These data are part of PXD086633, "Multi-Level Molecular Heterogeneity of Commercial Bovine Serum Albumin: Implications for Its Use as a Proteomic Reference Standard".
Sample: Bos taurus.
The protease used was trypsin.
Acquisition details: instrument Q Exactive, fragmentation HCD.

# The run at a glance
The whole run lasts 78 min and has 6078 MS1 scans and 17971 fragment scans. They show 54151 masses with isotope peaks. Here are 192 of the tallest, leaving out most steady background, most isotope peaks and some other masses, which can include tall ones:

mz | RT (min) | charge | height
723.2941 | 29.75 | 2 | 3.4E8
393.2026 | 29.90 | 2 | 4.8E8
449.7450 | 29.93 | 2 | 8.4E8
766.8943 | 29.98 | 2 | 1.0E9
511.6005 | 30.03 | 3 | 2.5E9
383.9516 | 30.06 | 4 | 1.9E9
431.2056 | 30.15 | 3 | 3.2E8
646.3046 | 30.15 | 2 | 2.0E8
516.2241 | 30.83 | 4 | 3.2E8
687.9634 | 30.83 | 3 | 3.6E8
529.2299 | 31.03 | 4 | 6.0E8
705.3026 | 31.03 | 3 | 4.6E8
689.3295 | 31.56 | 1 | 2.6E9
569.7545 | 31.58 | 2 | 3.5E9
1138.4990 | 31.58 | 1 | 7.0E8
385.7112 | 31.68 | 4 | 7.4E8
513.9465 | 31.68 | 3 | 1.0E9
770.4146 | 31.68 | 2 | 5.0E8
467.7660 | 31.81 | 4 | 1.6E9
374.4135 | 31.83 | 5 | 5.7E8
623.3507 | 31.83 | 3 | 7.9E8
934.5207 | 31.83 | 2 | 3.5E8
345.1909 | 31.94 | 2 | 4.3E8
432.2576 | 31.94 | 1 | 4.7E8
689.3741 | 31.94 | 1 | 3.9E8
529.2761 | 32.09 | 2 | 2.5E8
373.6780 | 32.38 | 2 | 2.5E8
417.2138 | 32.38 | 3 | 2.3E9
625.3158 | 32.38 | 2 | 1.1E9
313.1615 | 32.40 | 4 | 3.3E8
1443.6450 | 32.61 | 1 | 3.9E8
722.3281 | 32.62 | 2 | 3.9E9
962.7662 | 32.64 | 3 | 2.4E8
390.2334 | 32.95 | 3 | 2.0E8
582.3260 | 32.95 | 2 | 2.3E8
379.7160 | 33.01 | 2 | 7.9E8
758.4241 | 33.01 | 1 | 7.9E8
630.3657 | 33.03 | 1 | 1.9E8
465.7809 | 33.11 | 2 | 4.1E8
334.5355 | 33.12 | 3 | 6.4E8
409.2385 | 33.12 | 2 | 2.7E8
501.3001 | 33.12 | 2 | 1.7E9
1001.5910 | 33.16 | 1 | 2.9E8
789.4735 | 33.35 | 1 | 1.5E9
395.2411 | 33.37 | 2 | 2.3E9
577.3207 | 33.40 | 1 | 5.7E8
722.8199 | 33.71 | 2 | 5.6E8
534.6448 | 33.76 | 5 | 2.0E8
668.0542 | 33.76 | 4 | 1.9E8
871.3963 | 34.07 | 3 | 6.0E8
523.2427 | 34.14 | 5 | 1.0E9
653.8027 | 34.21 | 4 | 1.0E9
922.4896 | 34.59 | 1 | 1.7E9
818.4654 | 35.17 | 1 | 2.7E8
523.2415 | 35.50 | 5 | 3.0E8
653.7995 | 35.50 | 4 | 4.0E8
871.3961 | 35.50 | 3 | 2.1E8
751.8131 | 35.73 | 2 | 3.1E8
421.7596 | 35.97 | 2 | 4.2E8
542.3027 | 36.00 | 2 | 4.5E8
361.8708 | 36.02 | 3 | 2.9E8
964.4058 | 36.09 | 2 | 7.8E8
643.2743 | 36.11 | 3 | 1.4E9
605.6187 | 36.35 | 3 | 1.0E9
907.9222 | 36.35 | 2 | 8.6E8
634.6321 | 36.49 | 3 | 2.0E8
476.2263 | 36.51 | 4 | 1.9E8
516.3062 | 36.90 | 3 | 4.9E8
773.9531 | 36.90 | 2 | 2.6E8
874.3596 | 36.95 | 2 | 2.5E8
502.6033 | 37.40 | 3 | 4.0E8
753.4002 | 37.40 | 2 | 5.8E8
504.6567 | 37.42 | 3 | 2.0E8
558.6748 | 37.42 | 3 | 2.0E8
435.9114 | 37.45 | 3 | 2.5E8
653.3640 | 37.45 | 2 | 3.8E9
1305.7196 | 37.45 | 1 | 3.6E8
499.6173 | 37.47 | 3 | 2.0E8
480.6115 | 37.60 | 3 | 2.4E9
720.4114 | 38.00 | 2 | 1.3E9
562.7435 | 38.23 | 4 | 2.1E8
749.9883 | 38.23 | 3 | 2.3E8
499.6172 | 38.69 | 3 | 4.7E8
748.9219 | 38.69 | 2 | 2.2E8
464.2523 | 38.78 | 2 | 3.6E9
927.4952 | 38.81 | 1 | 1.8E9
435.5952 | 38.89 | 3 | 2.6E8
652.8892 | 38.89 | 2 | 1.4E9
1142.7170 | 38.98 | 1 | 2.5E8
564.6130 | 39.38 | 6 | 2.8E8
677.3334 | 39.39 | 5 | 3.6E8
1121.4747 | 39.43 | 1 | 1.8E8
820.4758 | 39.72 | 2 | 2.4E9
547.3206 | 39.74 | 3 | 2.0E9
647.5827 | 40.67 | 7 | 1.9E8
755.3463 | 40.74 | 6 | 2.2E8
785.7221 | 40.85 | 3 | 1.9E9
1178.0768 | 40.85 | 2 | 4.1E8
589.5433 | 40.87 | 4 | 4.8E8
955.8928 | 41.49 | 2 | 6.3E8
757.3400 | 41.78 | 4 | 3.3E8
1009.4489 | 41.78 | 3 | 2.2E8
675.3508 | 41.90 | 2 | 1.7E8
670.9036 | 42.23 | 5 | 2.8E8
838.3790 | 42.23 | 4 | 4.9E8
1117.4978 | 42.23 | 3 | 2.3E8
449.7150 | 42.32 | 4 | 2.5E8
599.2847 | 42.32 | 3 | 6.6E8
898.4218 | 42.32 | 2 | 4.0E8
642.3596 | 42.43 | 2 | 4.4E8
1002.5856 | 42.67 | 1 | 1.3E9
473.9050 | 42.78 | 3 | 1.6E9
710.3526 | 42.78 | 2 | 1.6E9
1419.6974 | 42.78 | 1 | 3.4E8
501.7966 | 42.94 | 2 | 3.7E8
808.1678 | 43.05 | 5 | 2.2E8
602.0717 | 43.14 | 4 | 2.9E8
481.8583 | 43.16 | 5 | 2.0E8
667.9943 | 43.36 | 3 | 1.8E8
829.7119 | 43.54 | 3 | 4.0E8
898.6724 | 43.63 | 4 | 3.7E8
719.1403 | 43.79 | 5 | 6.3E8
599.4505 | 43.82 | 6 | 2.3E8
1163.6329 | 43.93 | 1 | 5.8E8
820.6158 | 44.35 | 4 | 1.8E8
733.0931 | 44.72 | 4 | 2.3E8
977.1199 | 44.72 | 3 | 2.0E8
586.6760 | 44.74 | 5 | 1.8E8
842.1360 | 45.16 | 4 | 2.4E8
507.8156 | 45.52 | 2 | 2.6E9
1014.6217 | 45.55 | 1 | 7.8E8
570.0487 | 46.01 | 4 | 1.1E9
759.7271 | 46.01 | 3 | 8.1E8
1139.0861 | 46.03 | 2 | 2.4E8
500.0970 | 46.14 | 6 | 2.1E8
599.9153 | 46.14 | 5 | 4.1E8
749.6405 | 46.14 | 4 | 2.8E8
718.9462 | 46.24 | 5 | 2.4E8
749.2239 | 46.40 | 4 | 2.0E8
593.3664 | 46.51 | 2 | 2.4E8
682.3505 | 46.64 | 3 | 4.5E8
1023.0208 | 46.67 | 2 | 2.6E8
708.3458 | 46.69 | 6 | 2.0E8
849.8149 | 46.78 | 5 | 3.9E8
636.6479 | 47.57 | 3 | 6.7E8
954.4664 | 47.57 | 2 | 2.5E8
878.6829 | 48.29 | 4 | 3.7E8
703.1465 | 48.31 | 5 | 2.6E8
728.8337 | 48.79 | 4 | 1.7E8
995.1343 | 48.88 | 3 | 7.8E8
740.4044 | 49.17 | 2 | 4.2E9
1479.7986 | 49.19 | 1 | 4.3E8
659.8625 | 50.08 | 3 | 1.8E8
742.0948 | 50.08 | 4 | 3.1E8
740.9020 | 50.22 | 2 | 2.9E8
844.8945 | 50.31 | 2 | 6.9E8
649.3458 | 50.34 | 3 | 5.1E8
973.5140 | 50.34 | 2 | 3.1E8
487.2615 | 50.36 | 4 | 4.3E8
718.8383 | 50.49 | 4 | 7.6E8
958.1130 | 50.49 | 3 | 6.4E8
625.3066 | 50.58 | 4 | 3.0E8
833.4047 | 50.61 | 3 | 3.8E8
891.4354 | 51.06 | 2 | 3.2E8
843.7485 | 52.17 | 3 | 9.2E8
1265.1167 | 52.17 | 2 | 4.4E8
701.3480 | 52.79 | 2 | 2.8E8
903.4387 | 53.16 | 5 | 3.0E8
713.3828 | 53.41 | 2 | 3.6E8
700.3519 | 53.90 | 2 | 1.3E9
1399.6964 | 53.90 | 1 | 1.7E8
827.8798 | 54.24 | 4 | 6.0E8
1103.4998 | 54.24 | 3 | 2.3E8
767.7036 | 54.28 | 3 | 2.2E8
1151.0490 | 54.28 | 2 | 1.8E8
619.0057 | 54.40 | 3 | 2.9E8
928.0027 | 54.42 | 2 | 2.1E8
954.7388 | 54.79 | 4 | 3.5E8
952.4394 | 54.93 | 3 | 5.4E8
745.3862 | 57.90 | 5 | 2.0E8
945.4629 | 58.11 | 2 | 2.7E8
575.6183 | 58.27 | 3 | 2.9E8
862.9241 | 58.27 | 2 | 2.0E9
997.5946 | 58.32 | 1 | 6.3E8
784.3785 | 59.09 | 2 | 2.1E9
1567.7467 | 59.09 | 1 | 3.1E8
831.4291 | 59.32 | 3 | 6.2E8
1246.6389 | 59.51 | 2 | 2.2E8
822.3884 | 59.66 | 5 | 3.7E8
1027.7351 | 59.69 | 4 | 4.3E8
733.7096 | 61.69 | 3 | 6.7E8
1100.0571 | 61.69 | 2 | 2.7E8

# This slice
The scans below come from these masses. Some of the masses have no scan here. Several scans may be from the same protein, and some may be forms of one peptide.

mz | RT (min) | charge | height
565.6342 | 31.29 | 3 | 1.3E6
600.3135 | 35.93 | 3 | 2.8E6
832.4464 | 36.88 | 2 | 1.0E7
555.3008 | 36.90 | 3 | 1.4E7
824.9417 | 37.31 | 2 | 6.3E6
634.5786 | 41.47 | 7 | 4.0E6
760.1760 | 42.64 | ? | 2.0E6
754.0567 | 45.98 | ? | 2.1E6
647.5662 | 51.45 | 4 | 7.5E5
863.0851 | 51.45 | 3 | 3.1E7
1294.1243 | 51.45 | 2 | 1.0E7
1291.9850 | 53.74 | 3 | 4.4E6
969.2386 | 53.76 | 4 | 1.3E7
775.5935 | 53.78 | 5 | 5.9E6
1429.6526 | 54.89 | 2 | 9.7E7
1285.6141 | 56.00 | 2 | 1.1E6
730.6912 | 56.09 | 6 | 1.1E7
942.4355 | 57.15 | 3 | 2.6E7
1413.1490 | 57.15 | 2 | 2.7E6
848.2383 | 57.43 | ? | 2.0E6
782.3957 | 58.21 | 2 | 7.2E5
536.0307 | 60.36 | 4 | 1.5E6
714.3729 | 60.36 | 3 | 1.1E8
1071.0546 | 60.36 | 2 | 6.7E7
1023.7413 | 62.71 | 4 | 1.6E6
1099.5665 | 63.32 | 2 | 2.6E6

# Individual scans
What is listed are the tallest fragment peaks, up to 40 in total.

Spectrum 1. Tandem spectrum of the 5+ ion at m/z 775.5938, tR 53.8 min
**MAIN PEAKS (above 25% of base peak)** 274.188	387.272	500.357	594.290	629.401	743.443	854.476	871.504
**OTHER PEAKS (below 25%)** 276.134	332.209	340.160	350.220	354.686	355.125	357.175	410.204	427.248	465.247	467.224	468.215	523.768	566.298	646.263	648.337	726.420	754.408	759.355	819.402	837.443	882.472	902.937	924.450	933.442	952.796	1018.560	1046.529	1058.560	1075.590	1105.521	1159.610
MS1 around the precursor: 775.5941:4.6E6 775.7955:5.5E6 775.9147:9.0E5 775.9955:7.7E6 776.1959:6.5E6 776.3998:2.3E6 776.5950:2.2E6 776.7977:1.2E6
Hits: {"HLVDEPQNLIKQNC(+57.02)DQFEKLGEYGFQNELIVR": "99%"}
From: a variant or close relative of Albumin (ALB, P02769)
Fragment assignments:
m/z 274.188: y(2)
m/z 276.134: QF internal
m/z 332.209: b(3)-H2O
m/z 340.160: PQN internal
m/z 350.220: b(3)
m/z 357.175: NEL internal
m/z 387.272: y(3)
m/z 410.204: b(7)++
m/z 427.248: y(7)-H2O++
m/z 465.247: b(4)
m/z 467.224: b(8)++
m/z 500.357: y(4)
m/z 523.768: b(9)++
m/z 566.298: a(5)
m/z 594.290: b(5)
m/z 629.401: y(5)
m/z 726.420: y(6)-NH3
m/z 743.443: y(6)
m/z 819.402: b(7)
m/z 854.476: y(7)-NH3
m/z 871.504: y(7)
m/z 902.937: b(15)++
m/z 933.442: b(8)
m/z 952.796: b(24)+++
m/z 1046.529: b(9)
m/z 1058.560: y(9)-NH3
m/z 1075.590: y(9)
m/z 1159.610: b(10)

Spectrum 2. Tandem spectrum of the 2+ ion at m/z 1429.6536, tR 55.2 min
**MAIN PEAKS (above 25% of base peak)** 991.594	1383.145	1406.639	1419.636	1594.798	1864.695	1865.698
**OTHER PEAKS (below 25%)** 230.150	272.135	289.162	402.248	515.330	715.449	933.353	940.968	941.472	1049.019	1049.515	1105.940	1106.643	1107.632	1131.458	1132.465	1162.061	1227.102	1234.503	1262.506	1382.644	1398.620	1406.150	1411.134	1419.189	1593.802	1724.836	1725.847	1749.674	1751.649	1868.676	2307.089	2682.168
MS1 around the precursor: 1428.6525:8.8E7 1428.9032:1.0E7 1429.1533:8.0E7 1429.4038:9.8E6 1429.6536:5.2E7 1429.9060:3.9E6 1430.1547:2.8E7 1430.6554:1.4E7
Hits: {"C(+57.02)C(+57.02)TKPESERM(+15.99)PC(+57.02)AEDYLSLILNR": "60%"}
From: a variant or close relative of Albumin (ALB, P02769), if the peptide is right
Fragment assignments:
m/z 272.135: y(2)-NH3
m/z 289.162: y(2)
m/z 402.248: y(3)
m/z 515.330: y(4)
m/z 715.449: y(6)
m/z 991.594: y(8)
m/z 1131.458: b(9)-NH3
m/z 1132.465: b(9)-NH3 isotope

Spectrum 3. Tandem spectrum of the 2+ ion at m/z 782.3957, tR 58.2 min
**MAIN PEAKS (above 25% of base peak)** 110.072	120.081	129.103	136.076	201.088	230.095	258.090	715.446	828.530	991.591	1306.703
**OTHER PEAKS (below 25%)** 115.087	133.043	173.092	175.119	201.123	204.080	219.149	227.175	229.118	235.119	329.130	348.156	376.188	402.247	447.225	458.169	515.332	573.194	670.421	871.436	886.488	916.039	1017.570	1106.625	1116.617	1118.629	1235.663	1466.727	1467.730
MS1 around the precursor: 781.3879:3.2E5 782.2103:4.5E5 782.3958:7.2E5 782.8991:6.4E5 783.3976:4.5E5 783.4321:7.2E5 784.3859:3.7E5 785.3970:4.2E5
Hits: {"PC(+57.02)AEDYLSLILNR": "99%"}
From: a variant or close relative of Albumin (ALB, P02769)
Fragment assignments:
m/z 133.043: immonium C(cam)
m/z 136.076: immonium Y
m/z 173.092: AE-CO internal
m/z 175.119: y(1)
m/z 201.088: AE internal
m/z 201.123: LS internal
m/z 227.175: LI internal
m/z 230.095: a(2)
m/z 258.090: b(2)
m/z 329.130: b(3)
m/z 402.247: y(3)
m/z 458.169: b(4)
m/z 515.332: y(4)
m/z 573.194: b(5)
m/z 715.446: y(6)
m/z 828.530: y(7)
m/z 991.591: y(8)
m/z 1106.625: y(9)
m/z 1235.663: y(10)
m/z 1306.703: y(11)
m/z 1466.727: y(12)
m/z 1467.730: y(12) isotope

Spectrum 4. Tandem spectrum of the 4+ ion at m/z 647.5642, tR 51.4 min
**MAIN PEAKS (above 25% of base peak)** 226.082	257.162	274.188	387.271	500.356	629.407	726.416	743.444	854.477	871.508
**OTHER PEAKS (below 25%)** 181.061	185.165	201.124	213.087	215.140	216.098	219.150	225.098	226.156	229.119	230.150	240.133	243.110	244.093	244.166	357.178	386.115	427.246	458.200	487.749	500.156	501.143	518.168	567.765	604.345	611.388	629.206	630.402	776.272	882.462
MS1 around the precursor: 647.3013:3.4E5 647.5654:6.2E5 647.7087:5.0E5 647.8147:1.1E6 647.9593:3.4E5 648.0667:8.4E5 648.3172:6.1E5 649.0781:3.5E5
Compared with scan 1, this peptide measures about 1286.70 Da lighter. The peaks in common include that scan's y(2), y(3), y(4), y(5), y(6) and y(7).
Hits: {"QNC(+57.02)DQFEKLGEYGFQNELIVR": "90%"}
From: a variant or close relative of Albumin (ALB, P02769)
Fragment assignments:
m/z 216.098: DQ-CO internal
m/z 225.098: b(2)-H2O
m/z 226.082: b(2)-NH3
m/z 243.110: b(2)
m/z 244.093: DQ internal
m/z 257.162: y(2)-NH3
m/z 274.188: y(2)
m/z 357.178: NEL internal
m/z 386.115: b(3)-NH3
m/z 387.271: y(3)
m/z 427.246: y(7)-H2O++
m/z 500.156: b(4)-H2O
m/z 500.356: y(4)
m/z 501.143: b(4)-NH3
m/z 518.168: b(4)
m/z 611.388: y(5)-H2O
m/z 629.206: b(5)-NH3
m/z 629.407: y(5)
m/z 726.416: y(6)-NH3
m/z 743.444: y(6)
m/z 776.272: b(6)-NH3
m/z 854.477: y(7)-NH3
m/z 871.508: y(7)

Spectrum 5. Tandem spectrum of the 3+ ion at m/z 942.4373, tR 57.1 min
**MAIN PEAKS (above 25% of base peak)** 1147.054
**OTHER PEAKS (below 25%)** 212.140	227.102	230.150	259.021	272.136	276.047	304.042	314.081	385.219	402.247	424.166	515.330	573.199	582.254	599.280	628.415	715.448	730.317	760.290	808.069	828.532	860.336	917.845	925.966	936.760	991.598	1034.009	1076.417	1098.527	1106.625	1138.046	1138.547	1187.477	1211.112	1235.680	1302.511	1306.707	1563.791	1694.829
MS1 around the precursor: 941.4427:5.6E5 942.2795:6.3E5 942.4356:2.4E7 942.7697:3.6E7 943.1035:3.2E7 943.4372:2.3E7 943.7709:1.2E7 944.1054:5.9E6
Relative to scan 3, the neutral mass is about 1261.51 Da heavier. The peaks in common include scan 3's y(3), y(4), y(6), y(7), y(8), y(9) and y(11).
Hits: {"C(+39.99)C(+57.02)TKPESERMPC(+57.02)AEDYLSLILNR": "90%"}
From: a variant or close relative of Albumin (ALB, P02769)
Fragment assignments:
m/z 212.140: TK-H2O internal
m/z 227.102: PE internal
m/z 230.150: TK internal
m/z 272.136: y(2)-NH3
m/z 276.047: a(2)
m/z 304.042: b(2)
m/z 385.219: y(3)-NH3
m/z 402.247: y(3)
m/z 515.330: y(4)
m/z 573.199: PC(+57.02)AED internal
m/z 599.280: PESER internal
m/z 628.415: y(5)
m/z 715.448: y(6)
m/z 730.317: PESERM internal
m/z 760.290: b(12)++
m/z 828.532: y(7)
m/z 860.336: b(14)++
m/z 917.845: b(15)++
m/z 925.966: y(15)++
m/z 936.760: parent-NH3+++
m/z 991.598: y(8)
m/z 1034.009: y(17)++
m/z 1098.527: y(18)++
m/z 1106.625: y(9)
m/z 1138.046: y(19)-H2O++
m/z 1138.547: y(19)-NH3++
m/z 1147.054: y(19)++
m/z 1211.112: y(20)++
m/z 1306.707: y(11)
m/z 1563.791: y(13)
m/z 1694.829: y(14)

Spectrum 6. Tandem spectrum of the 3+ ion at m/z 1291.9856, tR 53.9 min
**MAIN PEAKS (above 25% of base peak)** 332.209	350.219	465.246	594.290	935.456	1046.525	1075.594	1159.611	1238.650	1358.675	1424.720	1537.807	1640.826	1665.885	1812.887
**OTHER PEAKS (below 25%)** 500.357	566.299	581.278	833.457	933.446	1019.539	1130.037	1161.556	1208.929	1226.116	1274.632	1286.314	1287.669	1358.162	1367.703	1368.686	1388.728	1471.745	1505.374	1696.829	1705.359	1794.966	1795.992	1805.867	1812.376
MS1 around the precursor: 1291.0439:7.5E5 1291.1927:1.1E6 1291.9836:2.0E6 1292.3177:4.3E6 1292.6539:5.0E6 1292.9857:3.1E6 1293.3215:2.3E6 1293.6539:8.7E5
Same neutral mass as scan 1, at another charge and at about the same time. Shared peaks include that scan's b(3), b(4), b(5), b(8), b(9), b(10), y(4) and y(9).
Hits: {"HLVDEPQNLIKQNC(+57.02)DQFEKLGEYGFQNELIVR": "90%"}
From: a variant or close relative of Albumin (ALB, P02769)
Fragment assignments:
m/z 332.209: b(3)-H2O
m/z 350.219: b(3)
m/z 465.246: b(4)
m/z 500.357: y(4)
m/z 594.290: b(5)
m/z 833.457: y(14)++
m/z 933.446: b(8)
m/z 1046.525: b(9)
m/z 1075.594: y(9)
m/z 1159.611: b(10)
m/z 1238.650: y(10)
m/z 1286.314: parent-NH3+++
m/z 1358.162: y(22)++
m/z 1367.703: y(11)
m/z 1424.720: y(12)
m/z 1537.807: y(13)
m/z 1640.826: y(27)++
m/z 1665.885: y(14)
m/z 1696.829: y(28)-NH3++
m/z 1705.359: y(28)++
m/z 1812.376: y(30)++
m/z 1812.887: y(30)++ isotope

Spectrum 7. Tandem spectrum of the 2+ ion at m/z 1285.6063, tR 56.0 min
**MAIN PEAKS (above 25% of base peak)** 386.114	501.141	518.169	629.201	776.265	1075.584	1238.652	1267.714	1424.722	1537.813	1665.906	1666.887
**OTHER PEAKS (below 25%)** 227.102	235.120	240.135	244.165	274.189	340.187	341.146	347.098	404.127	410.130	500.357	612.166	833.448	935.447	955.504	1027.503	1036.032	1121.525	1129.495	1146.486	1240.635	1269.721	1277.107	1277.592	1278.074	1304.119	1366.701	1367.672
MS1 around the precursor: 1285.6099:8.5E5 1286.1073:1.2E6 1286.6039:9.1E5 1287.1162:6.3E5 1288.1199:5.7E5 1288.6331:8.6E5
Against scan 4, the neutral mass is about 17.03 Da lighter. Recurring here: that scan's y(2) and y(4). Shifted by that mass: scan 4's b(4) to 501.141.
Hits: {"(-17.03)-QNC(+57.02)DQFEKLGEYGFQNELIVR": "99%"}
From: a variant or close relative of Albumin (ALB, P02769)
Fragment assignments:
m/z 274.189: y(2)
m/z 386.114: b(3)
m/z 404.127: C(+57.02)DQ internal
m/z 500.357: y(4)
m/z 501.141: b(4)
m/z 518.169: NC(+57.02)DQ internal
m/z 612.166: b(5)-NH3
m/z 629.201: b(5)
m/z 776.265: b(6)
m/z 833.448: y(14)++
m/z 1075.584: y(9)
m/z 1146.486: b(9)
m/z 1238.652: y(10)
m/z 1277.107: parent-NH3++
m/z 1367.672: y(11)
m/z 1424.722: y(12)
m/z 1537.813: y(13)
m/z 1665.906: y(14)

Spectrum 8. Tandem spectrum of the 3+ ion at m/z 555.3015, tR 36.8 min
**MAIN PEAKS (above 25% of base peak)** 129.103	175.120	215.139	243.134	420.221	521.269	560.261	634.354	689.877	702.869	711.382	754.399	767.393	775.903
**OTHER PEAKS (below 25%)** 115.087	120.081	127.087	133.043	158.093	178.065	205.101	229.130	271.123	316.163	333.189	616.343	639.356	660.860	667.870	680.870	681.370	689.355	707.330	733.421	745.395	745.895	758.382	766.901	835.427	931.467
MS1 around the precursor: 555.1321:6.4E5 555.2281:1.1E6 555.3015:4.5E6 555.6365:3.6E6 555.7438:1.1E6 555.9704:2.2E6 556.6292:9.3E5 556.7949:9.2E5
Hits: {"IETMREK(+43.01)VLTSSAR": "80%"}
From: a variant or close relative of Albumin (ALB, P02769), if the peptide is right
Fragment assignments:
m/z 158.093: y(1)-NH3
m/z 175.120: y(1)
m/z 215.139: a(2)
m/z 229.130: y(2)-NH3
m/z 243.134: b(2)
m/z 316.163: b(5)++
m/z 333.189: y(3)
m/z 420.221: y(4)
m/z 521.269: y(5)
m/z 616.343: y(6)-H2O
m/z 634.354: y(6)
m/z 660.860: y(11)++
m/z 702.869: y(12)-NH3++
m/z 711.382: y(12)++
m/z 733.421: y(7)
m/z 745.395: b(13)++
m/z 745.895: b(13)++ isotope
m/z 766.901: y(13)-H2O++
m/z 767.393: y(13)-NH3++
m/z 775.903: y(13)++
m/z 931.467: b(7)

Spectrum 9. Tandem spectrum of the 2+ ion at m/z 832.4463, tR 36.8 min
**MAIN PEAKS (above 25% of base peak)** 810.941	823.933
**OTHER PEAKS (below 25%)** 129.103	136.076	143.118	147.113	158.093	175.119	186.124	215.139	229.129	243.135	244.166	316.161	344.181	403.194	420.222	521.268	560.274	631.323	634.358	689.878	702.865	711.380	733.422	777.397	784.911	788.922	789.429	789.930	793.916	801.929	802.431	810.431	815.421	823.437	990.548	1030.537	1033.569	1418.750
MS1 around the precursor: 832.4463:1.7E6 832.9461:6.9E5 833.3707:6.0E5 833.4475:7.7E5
Hits: {"IETMREK(+43.01)VLTSSAR": "85%"}
From: a variant or close relative of Albumin (ALB, P02769)
Fragment assignments:
m/z 158.093: y(1)-NH3
m/z 175.119: y(1)
m/z 215.139: a(2)
m/z 229.129: y(2)-NH3
m/z 243.135: b(2)
m/z 316.161: y(3)-NH3
m/z 344.181: b(3)
m/z 403.194: y(4)-NH3
m/z 420.222: y(4)
m/z 521.268: y(5)
m/z 631.323: b(5)
m/z 634.358: y(6)
m/z 702.865: y(12)-NH3++
m/z 711.380: y(12)++
m/z 733.422: y(7)
m/z 823.437: parent-H2O++
m/z 823.933: parent-NH3++
m/z 1030.537: b(8)
m/z 1033.569: y(9)

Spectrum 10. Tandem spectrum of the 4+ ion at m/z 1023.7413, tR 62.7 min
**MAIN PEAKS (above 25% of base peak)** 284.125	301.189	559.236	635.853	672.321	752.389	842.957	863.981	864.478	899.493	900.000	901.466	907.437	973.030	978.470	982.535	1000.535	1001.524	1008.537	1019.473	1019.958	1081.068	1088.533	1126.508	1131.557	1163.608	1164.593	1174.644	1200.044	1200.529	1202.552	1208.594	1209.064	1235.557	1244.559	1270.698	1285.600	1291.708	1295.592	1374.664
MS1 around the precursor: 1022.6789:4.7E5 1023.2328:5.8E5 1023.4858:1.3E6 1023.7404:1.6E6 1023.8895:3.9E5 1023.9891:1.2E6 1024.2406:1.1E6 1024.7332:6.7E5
Hits: {"ATEEQLKTVMENFVAFVGKC(+57.02)C(+57.02)AADDK(+42.01)EAC(+57.02)FAVEGPK": "60%", "ATEEQLKTVMENFVAFVGK(+42.01)C(+57.02)C(+57.02)AADDKEAC(+57.02)FAVEGPK": "30%"}
The peaks do not settle the modification site.
From: a variant or close relative of Albumin (ALB, P02769)
Fragment assignments for the leading candidate:
m/z 284.125: b(3)-H2O
m/z 301.189: y(3)
m/z 559.236: b(5)
m/z 672.321: b(6)
m/z 901.466: b(8)
m/z 907.437: y(8)
m/z 978.470: y(9)
m/z 982.535: b(9)-H2O
m/z 1000.535: b(9)
m/z 1019.473: parent-NH3++++
m/z 1374.664: b(12)

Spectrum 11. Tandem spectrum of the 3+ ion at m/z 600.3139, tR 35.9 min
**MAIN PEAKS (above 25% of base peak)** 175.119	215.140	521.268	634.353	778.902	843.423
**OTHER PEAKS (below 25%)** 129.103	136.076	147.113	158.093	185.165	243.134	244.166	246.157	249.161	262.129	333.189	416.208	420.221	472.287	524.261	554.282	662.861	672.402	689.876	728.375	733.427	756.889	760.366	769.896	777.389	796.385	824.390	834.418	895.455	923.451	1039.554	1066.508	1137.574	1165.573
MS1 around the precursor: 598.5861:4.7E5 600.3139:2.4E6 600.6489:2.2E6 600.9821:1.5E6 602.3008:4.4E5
Compared with scan 9, this peptide measures about 135.04 Da heavier. Recurring here: scan 9's b(2), y(1), y(4), y(5), y(6) and y(7). Moved by the same mass, divided by the ion's charge: scan 9's b(8) to 1165.573, y(12)++ to 778.902.
Hits: {"IETM(+15.99)REK(+162.05)VLTSSAR": "90%"}
From: a variant or close relative of Albumin (ALB, P02769)
Fragment assignments:
m/z 158.093: y(1)-NH3
m/z 175.119: y(1)
m/z 215.140: a(2)
m/z 243.134: b(2)
m/z 246.157: y(2)
m/z 333.189: y(3)
m/z 420.221: y(4)
m/z 521.268: y(5)
m/z 634.353: y(6)
m/z 728.375: y(11)++
m/z 733.427: y(7)
m/z 769.896: y(12)-H2O++
m/z 777.389: b(12)++
m/z 778.902: y(12)++
m/z 834.418: y(13)-H2O++
m/z 843.423: y(13)++
m/z 1066.508: b(7)
m/z 1165.573: b(8)

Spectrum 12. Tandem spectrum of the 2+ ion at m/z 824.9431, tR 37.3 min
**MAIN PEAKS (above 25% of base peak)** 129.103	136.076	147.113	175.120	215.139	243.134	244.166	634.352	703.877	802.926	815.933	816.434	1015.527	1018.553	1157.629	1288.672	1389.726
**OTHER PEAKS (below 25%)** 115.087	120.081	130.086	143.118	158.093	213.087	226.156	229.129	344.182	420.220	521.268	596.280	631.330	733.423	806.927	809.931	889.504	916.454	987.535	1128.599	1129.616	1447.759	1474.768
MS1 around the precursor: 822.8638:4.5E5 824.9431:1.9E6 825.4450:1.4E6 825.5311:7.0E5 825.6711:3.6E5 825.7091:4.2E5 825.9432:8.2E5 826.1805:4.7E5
Relative to scan 9, the neutral mass is about 15.01 Da lighter. Shared peaks include scan 9's b(2), b(3), b(5), y(1), y(4), y(5), y(6) and y(7). Moved by the same mass, divided by the ion's charge: that scan's b(8) to 1015.527, y(9) to 1018.553, y(12)++ to 703.877.
Hits: {"IETMREK(+27.99)VLTSSAR": "90%"}
From: a variant or close relative of Albumin (ALB, P02769)
Fragment assignments:
m/z 158.093: y(1)-NH3
m/z 175.120: y(1)
m/z 215.139: a(2)
m/z 229.129: y(2)-NH3
m/z 243.134: b(2)
m/z 344.182: b(3)
m/z 420.220: y(4)
m/z 521.268: y(5)
m/z 631.330: b(5)
m/z 634.352: y(6)
m/z 703.877: y(12)++
m/z 733.423: y(7)
m/z 815.933: parent-H2O++
m/z 816.434: parent-NH3++
m/z 889.504: y(8)
m/z 916.454: b(7)
m/z 987.535: a(8)
m/z 1015.527: b(8)
m/z 1018.553: y(9)
m/z 1128.599: b(9)
m/z 1157.629: y(10)-NH3
m/z 1288.672: y(11)-NH3
m/z 1389.726: y(12)-NH3
m/z 1474.768: b(13)

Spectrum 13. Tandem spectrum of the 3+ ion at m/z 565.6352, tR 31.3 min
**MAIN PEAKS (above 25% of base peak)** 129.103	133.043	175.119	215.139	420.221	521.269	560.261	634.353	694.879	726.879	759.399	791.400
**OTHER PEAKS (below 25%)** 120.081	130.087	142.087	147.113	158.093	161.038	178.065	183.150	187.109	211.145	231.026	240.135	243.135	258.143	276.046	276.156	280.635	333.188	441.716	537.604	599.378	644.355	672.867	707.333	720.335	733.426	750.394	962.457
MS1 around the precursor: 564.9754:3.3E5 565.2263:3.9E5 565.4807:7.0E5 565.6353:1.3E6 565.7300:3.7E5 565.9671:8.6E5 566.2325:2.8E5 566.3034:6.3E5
Against scan 11, this peptide measures about 104.04 Da lighter. The peaks in common include that scan's b(2), y(1), y(3), y(4), y(5), y(6) and y(7). Shifted by that mass, divided by the ion's charge: that scan's b(7) to 962.457, y(12)++ to 726.879, y(13)++ to 791.400.
Hits: {"IETM(+15.99)REK(+58.01)VLTSSAR": "70%"}
From: a variant or close relative of Albumin (ALB, P02769), if the peptide is right
Fragment assignments:
m/z 158.093: y(1)-NH3
m/z 175.119: y(1)
m/z 215.139: a(2)
m/z 243.135: b(2)
m/z 333.188: y(3)
m/z 420.221: y(4)
m/z 521.269: y(5)
m/z 634.353: y(6)
m/z 694.879: y(12)-CH4SO++
m/z 726.879: y(12)++
m/z 733.426: y(7)
m/z 759.399: y(13)-CH4SO++
m/z 791.400: y(13)++
m/z 962.457: b(7)

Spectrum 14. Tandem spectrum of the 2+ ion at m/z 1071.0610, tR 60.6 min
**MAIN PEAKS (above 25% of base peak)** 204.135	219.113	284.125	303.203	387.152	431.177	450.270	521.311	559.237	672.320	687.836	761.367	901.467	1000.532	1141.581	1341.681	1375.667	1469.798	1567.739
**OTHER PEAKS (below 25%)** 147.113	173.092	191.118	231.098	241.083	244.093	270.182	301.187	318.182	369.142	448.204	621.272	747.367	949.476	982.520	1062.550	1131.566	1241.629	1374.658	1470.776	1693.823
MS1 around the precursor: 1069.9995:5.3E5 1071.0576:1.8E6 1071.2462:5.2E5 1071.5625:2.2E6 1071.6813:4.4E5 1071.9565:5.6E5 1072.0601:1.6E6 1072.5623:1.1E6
Hits: {"ATEEQLKTVMENFVAFVGK": "99%"}
From: a variant or close relative of Albumin (ALB, P02769)
Fragment assignments:
m/z 147.113: y(1)
m/z 173.092: b(2)
m/z 191.118: AF-CO internal
m/z 204.135: y(2)
m/z 219.113: AF internal
m/z 231.098: TE internal
m/z 244.093: EN internal
m/z 284.125: b(3)-H2O
m/z 303.203: y(3)
m/z 318.182: FVA internal
m/z 369.142: EEQ-H2O internal
m/z 387.152: EEQ internal
m/z 431.177: b(4)
m/z 450.270: y(4)
m/z 521.311: y(5)
m/z 559.237: b(5)
m/z 672.320: b(6)
m/z 687.836: b(12)++
m/z 761.367: b(13)++
m/z 901.467: b(8)
m/z 982.520: b(9)-H2O
m/z 1000.532: b(9)
m/z 1062.550: parent-NH3++
m/z 1131.566: b(10)
m/z 1141.581: y(10)
m/z 1341.681: y(12)
m/z 1374.658: b(12)
m/z 1375.667: b(12) isotope
m/z 1469.798: y(13)

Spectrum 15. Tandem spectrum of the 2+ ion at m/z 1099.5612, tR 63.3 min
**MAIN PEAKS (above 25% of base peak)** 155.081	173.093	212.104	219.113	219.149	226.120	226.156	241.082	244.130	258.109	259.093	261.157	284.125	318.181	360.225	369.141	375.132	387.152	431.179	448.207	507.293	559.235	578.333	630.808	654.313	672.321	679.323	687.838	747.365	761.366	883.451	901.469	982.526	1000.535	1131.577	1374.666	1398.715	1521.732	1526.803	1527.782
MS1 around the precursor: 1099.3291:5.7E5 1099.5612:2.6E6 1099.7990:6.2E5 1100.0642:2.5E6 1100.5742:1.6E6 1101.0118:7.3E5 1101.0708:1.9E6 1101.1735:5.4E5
Hits: none found

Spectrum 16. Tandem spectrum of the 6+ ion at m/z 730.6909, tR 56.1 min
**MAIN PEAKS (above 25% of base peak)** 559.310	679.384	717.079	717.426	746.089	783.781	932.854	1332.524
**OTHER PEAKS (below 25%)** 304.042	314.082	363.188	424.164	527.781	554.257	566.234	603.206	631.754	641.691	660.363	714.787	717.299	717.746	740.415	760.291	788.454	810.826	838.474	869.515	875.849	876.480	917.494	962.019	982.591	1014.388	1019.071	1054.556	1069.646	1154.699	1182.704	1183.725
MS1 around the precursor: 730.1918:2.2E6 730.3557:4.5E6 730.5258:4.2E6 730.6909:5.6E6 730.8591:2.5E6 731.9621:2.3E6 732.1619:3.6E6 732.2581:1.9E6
Hits: {"C(+57.02)C(+57.02)TKPESERM(+15.99)PC(+57.02)AEDYLSLILNRLC(+57.02)VLHEKTPVSEK": "90%"}
From: a variant or close relative of Albumin (ALB, P02769)
Fragment assignments:
m/z 363.188: y(3)
m/z 527.781: y(9)++
m/z 559.310: y(5)
m/z 566.234: b(9)-NH3++
m/z 641.691: y(16)+++
m/z 660.363: y(6)
m/z 679.384: y(17)+++
m/z 717.079: y(18)+++
m/z 746.089: y(19)+++
m/z 783.781: y(20)+++
m/z 788.454: y(7)
m/z 876.480: y(22)+++
m/z 917.494: y(8)
m/z 1054.556: y(9)

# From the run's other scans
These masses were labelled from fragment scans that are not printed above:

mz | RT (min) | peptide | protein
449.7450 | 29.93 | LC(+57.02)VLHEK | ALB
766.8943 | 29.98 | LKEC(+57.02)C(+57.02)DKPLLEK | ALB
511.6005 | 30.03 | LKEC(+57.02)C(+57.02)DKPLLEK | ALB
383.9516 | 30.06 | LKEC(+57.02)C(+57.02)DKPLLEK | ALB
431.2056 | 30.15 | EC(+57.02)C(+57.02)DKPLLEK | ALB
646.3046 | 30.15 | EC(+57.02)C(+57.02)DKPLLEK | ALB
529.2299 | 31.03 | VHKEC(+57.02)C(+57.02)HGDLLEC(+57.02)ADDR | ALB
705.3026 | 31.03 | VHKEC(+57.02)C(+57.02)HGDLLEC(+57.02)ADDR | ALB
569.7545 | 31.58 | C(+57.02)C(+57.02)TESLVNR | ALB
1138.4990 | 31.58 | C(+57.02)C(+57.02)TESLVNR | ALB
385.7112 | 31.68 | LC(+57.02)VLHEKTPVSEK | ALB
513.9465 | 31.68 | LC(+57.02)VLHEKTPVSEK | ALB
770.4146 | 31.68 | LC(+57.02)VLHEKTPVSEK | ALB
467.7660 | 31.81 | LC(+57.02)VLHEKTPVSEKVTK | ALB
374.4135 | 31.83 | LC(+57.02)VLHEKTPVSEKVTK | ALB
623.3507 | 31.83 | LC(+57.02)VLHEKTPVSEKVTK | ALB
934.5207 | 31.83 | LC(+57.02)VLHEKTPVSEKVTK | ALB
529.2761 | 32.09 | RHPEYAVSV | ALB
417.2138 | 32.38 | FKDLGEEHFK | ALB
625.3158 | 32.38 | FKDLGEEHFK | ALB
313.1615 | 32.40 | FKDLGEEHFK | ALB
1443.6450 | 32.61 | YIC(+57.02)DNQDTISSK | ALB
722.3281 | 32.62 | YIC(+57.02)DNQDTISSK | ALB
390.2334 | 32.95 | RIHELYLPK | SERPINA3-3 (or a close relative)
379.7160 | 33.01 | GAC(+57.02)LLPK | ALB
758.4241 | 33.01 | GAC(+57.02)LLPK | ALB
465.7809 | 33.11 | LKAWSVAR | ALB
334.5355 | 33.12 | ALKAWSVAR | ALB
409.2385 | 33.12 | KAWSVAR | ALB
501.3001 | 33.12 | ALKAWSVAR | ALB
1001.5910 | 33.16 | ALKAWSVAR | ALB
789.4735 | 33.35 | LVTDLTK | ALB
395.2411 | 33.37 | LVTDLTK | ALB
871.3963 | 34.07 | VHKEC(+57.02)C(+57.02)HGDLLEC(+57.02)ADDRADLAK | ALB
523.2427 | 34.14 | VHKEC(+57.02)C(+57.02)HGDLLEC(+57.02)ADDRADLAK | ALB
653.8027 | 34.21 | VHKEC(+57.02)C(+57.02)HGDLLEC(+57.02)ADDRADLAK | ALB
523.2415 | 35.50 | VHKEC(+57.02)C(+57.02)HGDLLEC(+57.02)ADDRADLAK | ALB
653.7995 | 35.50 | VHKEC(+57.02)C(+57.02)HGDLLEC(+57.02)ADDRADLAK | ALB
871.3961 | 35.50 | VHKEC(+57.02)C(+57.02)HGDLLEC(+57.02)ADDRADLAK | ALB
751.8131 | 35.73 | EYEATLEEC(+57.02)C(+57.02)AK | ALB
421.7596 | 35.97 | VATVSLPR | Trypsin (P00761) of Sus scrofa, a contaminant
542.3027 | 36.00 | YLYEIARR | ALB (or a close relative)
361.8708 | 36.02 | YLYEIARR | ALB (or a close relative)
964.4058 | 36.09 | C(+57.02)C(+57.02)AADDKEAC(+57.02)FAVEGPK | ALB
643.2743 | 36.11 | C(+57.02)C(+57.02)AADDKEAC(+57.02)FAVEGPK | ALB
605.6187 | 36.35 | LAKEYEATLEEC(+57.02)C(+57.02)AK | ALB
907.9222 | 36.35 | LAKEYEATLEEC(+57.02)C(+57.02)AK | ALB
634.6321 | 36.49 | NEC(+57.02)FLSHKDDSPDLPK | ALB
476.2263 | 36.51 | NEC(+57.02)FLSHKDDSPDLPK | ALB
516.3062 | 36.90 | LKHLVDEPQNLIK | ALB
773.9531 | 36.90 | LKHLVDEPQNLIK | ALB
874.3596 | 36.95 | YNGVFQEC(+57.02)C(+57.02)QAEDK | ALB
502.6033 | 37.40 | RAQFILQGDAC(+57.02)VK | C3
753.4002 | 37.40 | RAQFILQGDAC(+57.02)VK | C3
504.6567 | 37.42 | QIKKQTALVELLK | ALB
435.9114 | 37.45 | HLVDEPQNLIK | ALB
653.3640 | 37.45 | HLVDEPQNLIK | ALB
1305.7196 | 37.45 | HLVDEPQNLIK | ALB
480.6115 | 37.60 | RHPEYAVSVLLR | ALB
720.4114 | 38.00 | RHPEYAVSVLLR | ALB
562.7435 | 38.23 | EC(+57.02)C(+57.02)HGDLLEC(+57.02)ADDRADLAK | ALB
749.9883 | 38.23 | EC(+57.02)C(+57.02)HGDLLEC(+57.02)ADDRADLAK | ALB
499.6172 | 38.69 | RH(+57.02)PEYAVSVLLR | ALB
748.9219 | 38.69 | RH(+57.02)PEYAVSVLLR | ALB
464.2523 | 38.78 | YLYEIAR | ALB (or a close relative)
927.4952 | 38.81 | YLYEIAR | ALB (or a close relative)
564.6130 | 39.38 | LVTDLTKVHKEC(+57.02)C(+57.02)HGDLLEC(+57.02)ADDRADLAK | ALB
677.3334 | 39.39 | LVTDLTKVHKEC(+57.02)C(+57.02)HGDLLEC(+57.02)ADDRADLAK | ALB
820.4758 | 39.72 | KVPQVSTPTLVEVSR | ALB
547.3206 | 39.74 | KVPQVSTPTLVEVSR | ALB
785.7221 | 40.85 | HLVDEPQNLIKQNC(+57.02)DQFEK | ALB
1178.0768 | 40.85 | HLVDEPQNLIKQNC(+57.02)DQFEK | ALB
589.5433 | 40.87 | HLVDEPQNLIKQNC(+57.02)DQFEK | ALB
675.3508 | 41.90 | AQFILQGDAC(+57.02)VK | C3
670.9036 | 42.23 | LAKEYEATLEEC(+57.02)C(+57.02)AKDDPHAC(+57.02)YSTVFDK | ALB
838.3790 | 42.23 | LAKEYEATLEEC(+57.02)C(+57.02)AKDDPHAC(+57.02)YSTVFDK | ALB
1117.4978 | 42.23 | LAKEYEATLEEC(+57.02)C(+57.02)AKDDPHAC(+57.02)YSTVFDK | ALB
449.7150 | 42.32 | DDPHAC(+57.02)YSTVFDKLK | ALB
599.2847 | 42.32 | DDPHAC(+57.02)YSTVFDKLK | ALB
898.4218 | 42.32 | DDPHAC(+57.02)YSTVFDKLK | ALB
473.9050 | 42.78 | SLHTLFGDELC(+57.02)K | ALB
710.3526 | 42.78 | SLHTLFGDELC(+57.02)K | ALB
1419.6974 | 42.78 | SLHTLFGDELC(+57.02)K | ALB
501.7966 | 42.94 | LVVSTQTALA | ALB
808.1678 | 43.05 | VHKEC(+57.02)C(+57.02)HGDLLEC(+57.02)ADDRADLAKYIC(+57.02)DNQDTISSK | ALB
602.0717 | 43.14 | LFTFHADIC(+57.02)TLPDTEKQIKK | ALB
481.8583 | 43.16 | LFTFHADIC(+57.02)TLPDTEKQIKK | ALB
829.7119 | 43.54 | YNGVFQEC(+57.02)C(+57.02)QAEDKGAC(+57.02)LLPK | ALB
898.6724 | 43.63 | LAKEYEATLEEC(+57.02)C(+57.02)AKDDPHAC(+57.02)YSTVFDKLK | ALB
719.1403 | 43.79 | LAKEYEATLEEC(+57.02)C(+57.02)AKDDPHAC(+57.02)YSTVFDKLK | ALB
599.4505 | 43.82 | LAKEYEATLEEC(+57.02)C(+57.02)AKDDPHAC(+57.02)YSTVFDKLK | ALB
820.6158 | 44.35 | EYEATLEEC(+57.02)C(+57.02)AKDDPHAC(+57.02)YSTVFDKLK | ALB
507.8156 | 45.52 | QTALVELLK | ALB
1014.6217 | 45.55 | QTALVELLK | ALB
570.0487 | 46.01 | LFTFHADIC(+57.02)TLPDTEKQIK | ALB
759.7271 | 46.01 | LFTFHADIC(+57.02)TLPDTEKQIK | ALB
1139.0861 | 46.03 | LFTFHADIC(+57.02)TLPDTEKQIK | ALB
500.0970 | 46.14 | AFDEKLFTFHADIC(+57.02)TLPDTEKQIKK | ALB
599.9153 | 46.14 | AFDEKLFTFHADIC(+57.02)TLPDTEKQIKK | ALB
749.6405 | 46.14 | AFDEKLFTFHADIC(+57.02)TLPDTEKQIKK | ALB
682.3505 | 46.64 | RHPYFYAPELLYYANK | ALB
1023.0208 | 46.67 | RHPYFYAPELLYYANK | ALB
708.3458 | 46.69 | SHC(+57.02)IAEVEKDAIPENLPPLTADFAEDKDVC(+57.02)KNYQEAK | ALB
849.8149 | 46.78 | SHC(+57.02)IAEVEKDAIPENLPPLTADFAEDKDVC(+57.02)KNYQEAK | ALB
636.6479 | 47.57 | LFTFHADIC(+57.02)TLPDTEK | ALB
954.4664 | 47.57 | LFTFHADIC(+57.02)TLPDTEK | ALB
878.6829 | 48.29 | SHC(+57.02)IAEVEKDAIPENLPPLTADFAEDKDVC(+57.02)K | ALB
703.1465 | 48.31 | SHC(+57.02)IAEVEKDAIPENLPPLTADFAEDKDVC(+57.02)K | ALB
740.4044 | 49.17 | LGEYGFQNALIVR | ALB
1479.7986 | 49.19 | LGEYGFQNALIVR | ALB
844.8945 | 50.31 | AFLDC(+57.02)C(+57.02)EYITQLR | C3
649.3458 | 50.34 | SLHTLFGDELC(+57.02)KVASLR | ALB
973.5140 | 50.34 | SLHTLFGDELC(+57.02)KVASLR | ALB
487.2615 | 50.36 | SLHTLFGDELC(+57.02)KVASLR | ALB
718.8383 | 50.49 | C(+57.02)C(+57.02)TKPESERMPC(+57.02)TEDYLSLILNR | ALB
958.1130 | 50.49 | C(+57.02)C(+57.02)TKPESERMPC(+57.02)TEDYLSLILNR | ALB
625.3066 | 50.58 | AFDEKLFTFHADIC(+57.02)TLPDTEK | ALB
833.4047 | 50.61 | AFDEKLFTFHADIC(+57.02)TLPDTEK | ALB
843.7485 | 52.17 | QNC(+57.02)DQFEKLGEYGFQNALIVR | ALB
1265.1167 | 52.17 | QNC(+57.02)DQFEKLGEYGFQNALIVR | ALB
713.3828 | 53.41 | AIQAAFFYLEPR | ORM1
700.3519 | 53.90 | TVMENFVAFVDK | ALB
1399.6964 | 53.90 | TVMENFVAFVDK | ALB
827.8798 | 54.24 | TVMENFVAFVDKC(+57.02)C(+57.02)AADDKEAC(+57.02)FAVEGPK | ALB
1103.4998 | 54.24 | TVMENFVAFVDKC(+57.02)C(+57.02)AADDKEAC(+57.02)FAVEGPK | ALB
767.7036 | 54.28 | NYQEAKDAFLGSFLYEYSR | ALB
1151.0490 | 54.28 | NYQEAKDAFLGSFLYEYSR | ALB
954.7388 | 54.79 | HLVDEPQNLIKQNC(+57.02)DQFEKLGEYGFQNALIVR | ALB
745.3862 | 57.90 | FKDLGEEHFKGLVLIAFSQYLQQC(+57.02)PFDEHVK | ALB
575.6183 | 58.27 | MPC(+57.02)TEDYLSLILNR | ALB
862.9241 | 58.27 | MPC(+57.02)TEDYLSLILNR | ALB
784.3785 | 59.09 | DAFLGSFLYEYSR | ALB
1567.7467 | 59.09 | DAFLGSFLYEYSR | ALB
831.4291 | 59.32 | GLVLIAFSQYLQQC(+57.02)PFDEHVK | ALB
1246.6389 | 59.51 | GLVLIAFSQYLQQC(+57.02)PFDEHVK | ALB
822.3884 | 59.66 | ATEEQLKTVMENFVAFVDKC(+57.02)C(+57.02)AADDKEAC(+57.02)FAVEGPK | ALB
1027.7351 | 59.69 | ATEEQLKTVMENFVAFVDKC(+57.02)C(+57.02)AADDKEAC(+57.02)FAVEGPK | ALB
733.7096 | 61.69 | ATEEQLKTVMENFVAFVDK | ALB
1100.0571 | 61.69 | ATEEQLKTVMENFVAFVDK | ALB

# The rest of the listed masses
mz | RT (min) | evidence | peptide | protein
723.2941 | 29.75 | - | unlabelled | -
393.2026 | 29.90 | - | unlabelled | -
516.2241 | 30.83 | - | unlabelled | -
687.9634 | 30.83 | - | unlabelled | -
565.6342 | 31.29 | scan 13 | IETM(+15.99)REK(+58.01)VLTSSAR (uncertain) | a variant or close relative of ALB, if the peptide is right
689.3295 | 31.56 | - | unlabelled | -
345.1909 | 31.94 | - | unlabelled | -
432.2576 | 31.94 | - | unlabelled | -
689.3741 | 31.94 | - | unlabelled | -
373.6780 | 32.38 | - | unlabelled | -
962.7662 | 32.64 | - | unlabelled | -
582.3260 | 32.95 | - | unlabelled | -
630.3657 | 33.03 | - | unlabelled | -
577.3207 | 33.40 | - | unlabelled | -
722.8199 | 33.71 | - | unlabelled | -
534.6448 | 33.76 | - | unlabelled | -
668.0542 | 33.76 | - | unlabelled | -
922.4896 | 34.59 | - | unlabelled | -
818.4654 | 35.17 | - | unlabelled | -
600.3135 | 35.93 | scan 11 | IETM(+15.99)REK(+162.05)VLTSSAR | a variant or close relative of ALB
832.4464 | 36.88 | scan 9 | IETMREK(+43.01)VLTSSAR | a variant or close relative of ALB
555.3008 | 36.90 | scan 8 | IETMREK(+43.01)VLTSSAR (uncertain) | a variant or close relative of ALB, if the peptide is right
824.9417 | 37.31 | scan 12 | IETMREK(+27.99)VLTSSAR | a variant or close relative of ALB
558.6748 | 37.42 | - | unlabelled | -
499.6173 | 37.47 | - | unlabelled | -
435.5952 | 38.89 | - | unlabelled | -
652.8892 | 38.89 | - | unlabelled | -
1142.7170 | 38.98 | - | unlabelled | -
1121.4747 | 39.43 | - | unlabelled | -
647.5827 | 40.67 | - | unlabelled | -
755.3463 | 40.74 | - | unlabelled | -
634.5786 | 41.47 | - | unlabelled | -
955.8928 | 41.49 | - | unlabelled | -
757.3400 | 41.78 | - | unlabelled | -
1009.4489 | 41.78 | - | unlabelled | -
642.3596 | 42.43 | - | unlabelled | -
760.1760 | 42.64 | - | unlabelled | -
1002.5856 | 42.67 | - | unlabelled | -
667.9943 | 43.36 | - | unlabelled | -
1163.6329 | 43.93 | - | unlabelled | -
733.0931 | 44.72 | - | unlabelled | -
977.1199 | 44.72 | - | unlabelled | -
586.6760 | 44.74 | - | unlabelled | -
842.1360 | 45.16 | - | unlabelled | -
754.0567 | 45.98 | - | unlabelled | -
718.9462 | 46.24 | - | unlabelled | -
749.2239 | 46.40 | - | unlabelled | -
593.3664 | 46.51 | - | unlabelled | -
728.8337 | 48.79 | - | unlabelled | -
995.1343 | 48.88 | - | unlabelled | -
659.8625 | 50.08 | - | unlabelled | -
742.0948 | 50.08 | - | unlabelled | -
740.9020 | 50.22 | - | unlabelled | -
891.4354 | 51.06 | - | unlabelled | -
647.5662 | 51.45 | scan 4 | QNC(+57.02)DQFEKLGEYGFQNELIVR | a variant or close relative of ALB
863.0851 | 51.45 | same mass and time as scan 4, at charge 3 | QNC(+57.02)DQFEKLGEYGFQNELIVR | a variant or close relative of ALB
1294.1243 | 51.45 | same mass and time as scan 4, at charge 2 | QNC(+57.02)DQFEKLGEYGFQNELIVR | a variant or close relative of ALB
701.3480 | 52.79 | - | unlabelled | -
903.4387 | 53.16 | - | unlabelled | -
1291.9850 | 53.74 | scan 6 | HLVDEPQNLIKQNC(+57.02)DQFEKLGEYGFQNELIVR | a variant or close relative of ALB
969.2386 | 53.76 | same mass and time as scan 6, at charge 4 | HLVDEPQNLIKQNC(+57.02)DQFEKLGEYGFQNELIVR | a variant or close relative of ALB
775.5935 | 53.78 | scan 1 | HLVDEPQNLIKQNC(+57.02)DQFEKLGEYGFQNELIVR | a variant or close relative of ALB
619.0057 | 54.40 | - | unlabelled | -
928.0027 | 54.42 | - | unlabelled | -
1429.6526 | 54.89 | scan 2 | C(+57.02)C(+57.02)TKPESERM(+15.99)PC(+57.02)AEDYLSLILNR (uncertain) | a variant or close relative of ALB, if the peptide is right
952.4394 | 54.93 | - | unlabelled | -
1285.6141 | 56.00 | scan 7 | (-17.03)-QNC(+57.02)DQFEKLGEYGFQNELIVR | a variant or close relative of ALB
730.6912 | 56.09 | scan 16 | C(+57.02)C(+57.02)TKPESERM(+15.99)PC(+57.02)AEDYLSLILNRLC(+57.02)VLHEKTPVSEK | a variant or close relative of ALB
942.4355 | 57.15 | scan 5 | C(+39.99)C(+57.02)TKPESERMPC(+57.02)AEDYLSLILNR | a variant or close relative of ALB
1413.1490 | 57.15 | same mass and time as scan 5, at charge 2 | C(+39.99)C(+57.02)TKPESERMPC(+57.02)AEDYLSLILNR | a variant or close relative of ALB
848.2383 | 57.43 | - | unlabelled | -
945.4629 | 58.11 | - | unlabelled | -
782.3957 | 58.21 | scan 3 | PC(+57.02)AEDYLSLILNR | a variant or close relative of ALB
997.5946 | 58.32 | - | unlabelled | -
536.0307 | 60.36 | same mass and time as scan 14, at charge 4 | ATEEQLKTVMENFVAFVGK | a variant or close relative of ALB
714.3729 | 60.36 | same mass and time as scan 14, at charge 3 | ATEEQLKTVMENFVAFVGK | a variant or close relative of ALB
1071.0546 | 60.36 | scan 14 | ATEEQLKTVMENFVAFVGK | a variant or close relative of ALB
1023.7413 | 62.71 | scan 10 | ATEEQLKTVMENFVAFVGKC(+57.02)C(+57.02)AADDK(+42.01)EAC(+57.02)FAVEGPK (site uncertain) | a variant or close relative of ALB
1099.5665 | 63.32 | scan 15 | unlabelled | -

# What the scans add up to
- Scans 1, 3, 4, 5, 6, 7, 9, 10, 11, 12, 14 and 16: 8 peptides of Albumin (ALB, P02769) or of its close relatives. Scans 2, 8 and 13 may belong here too.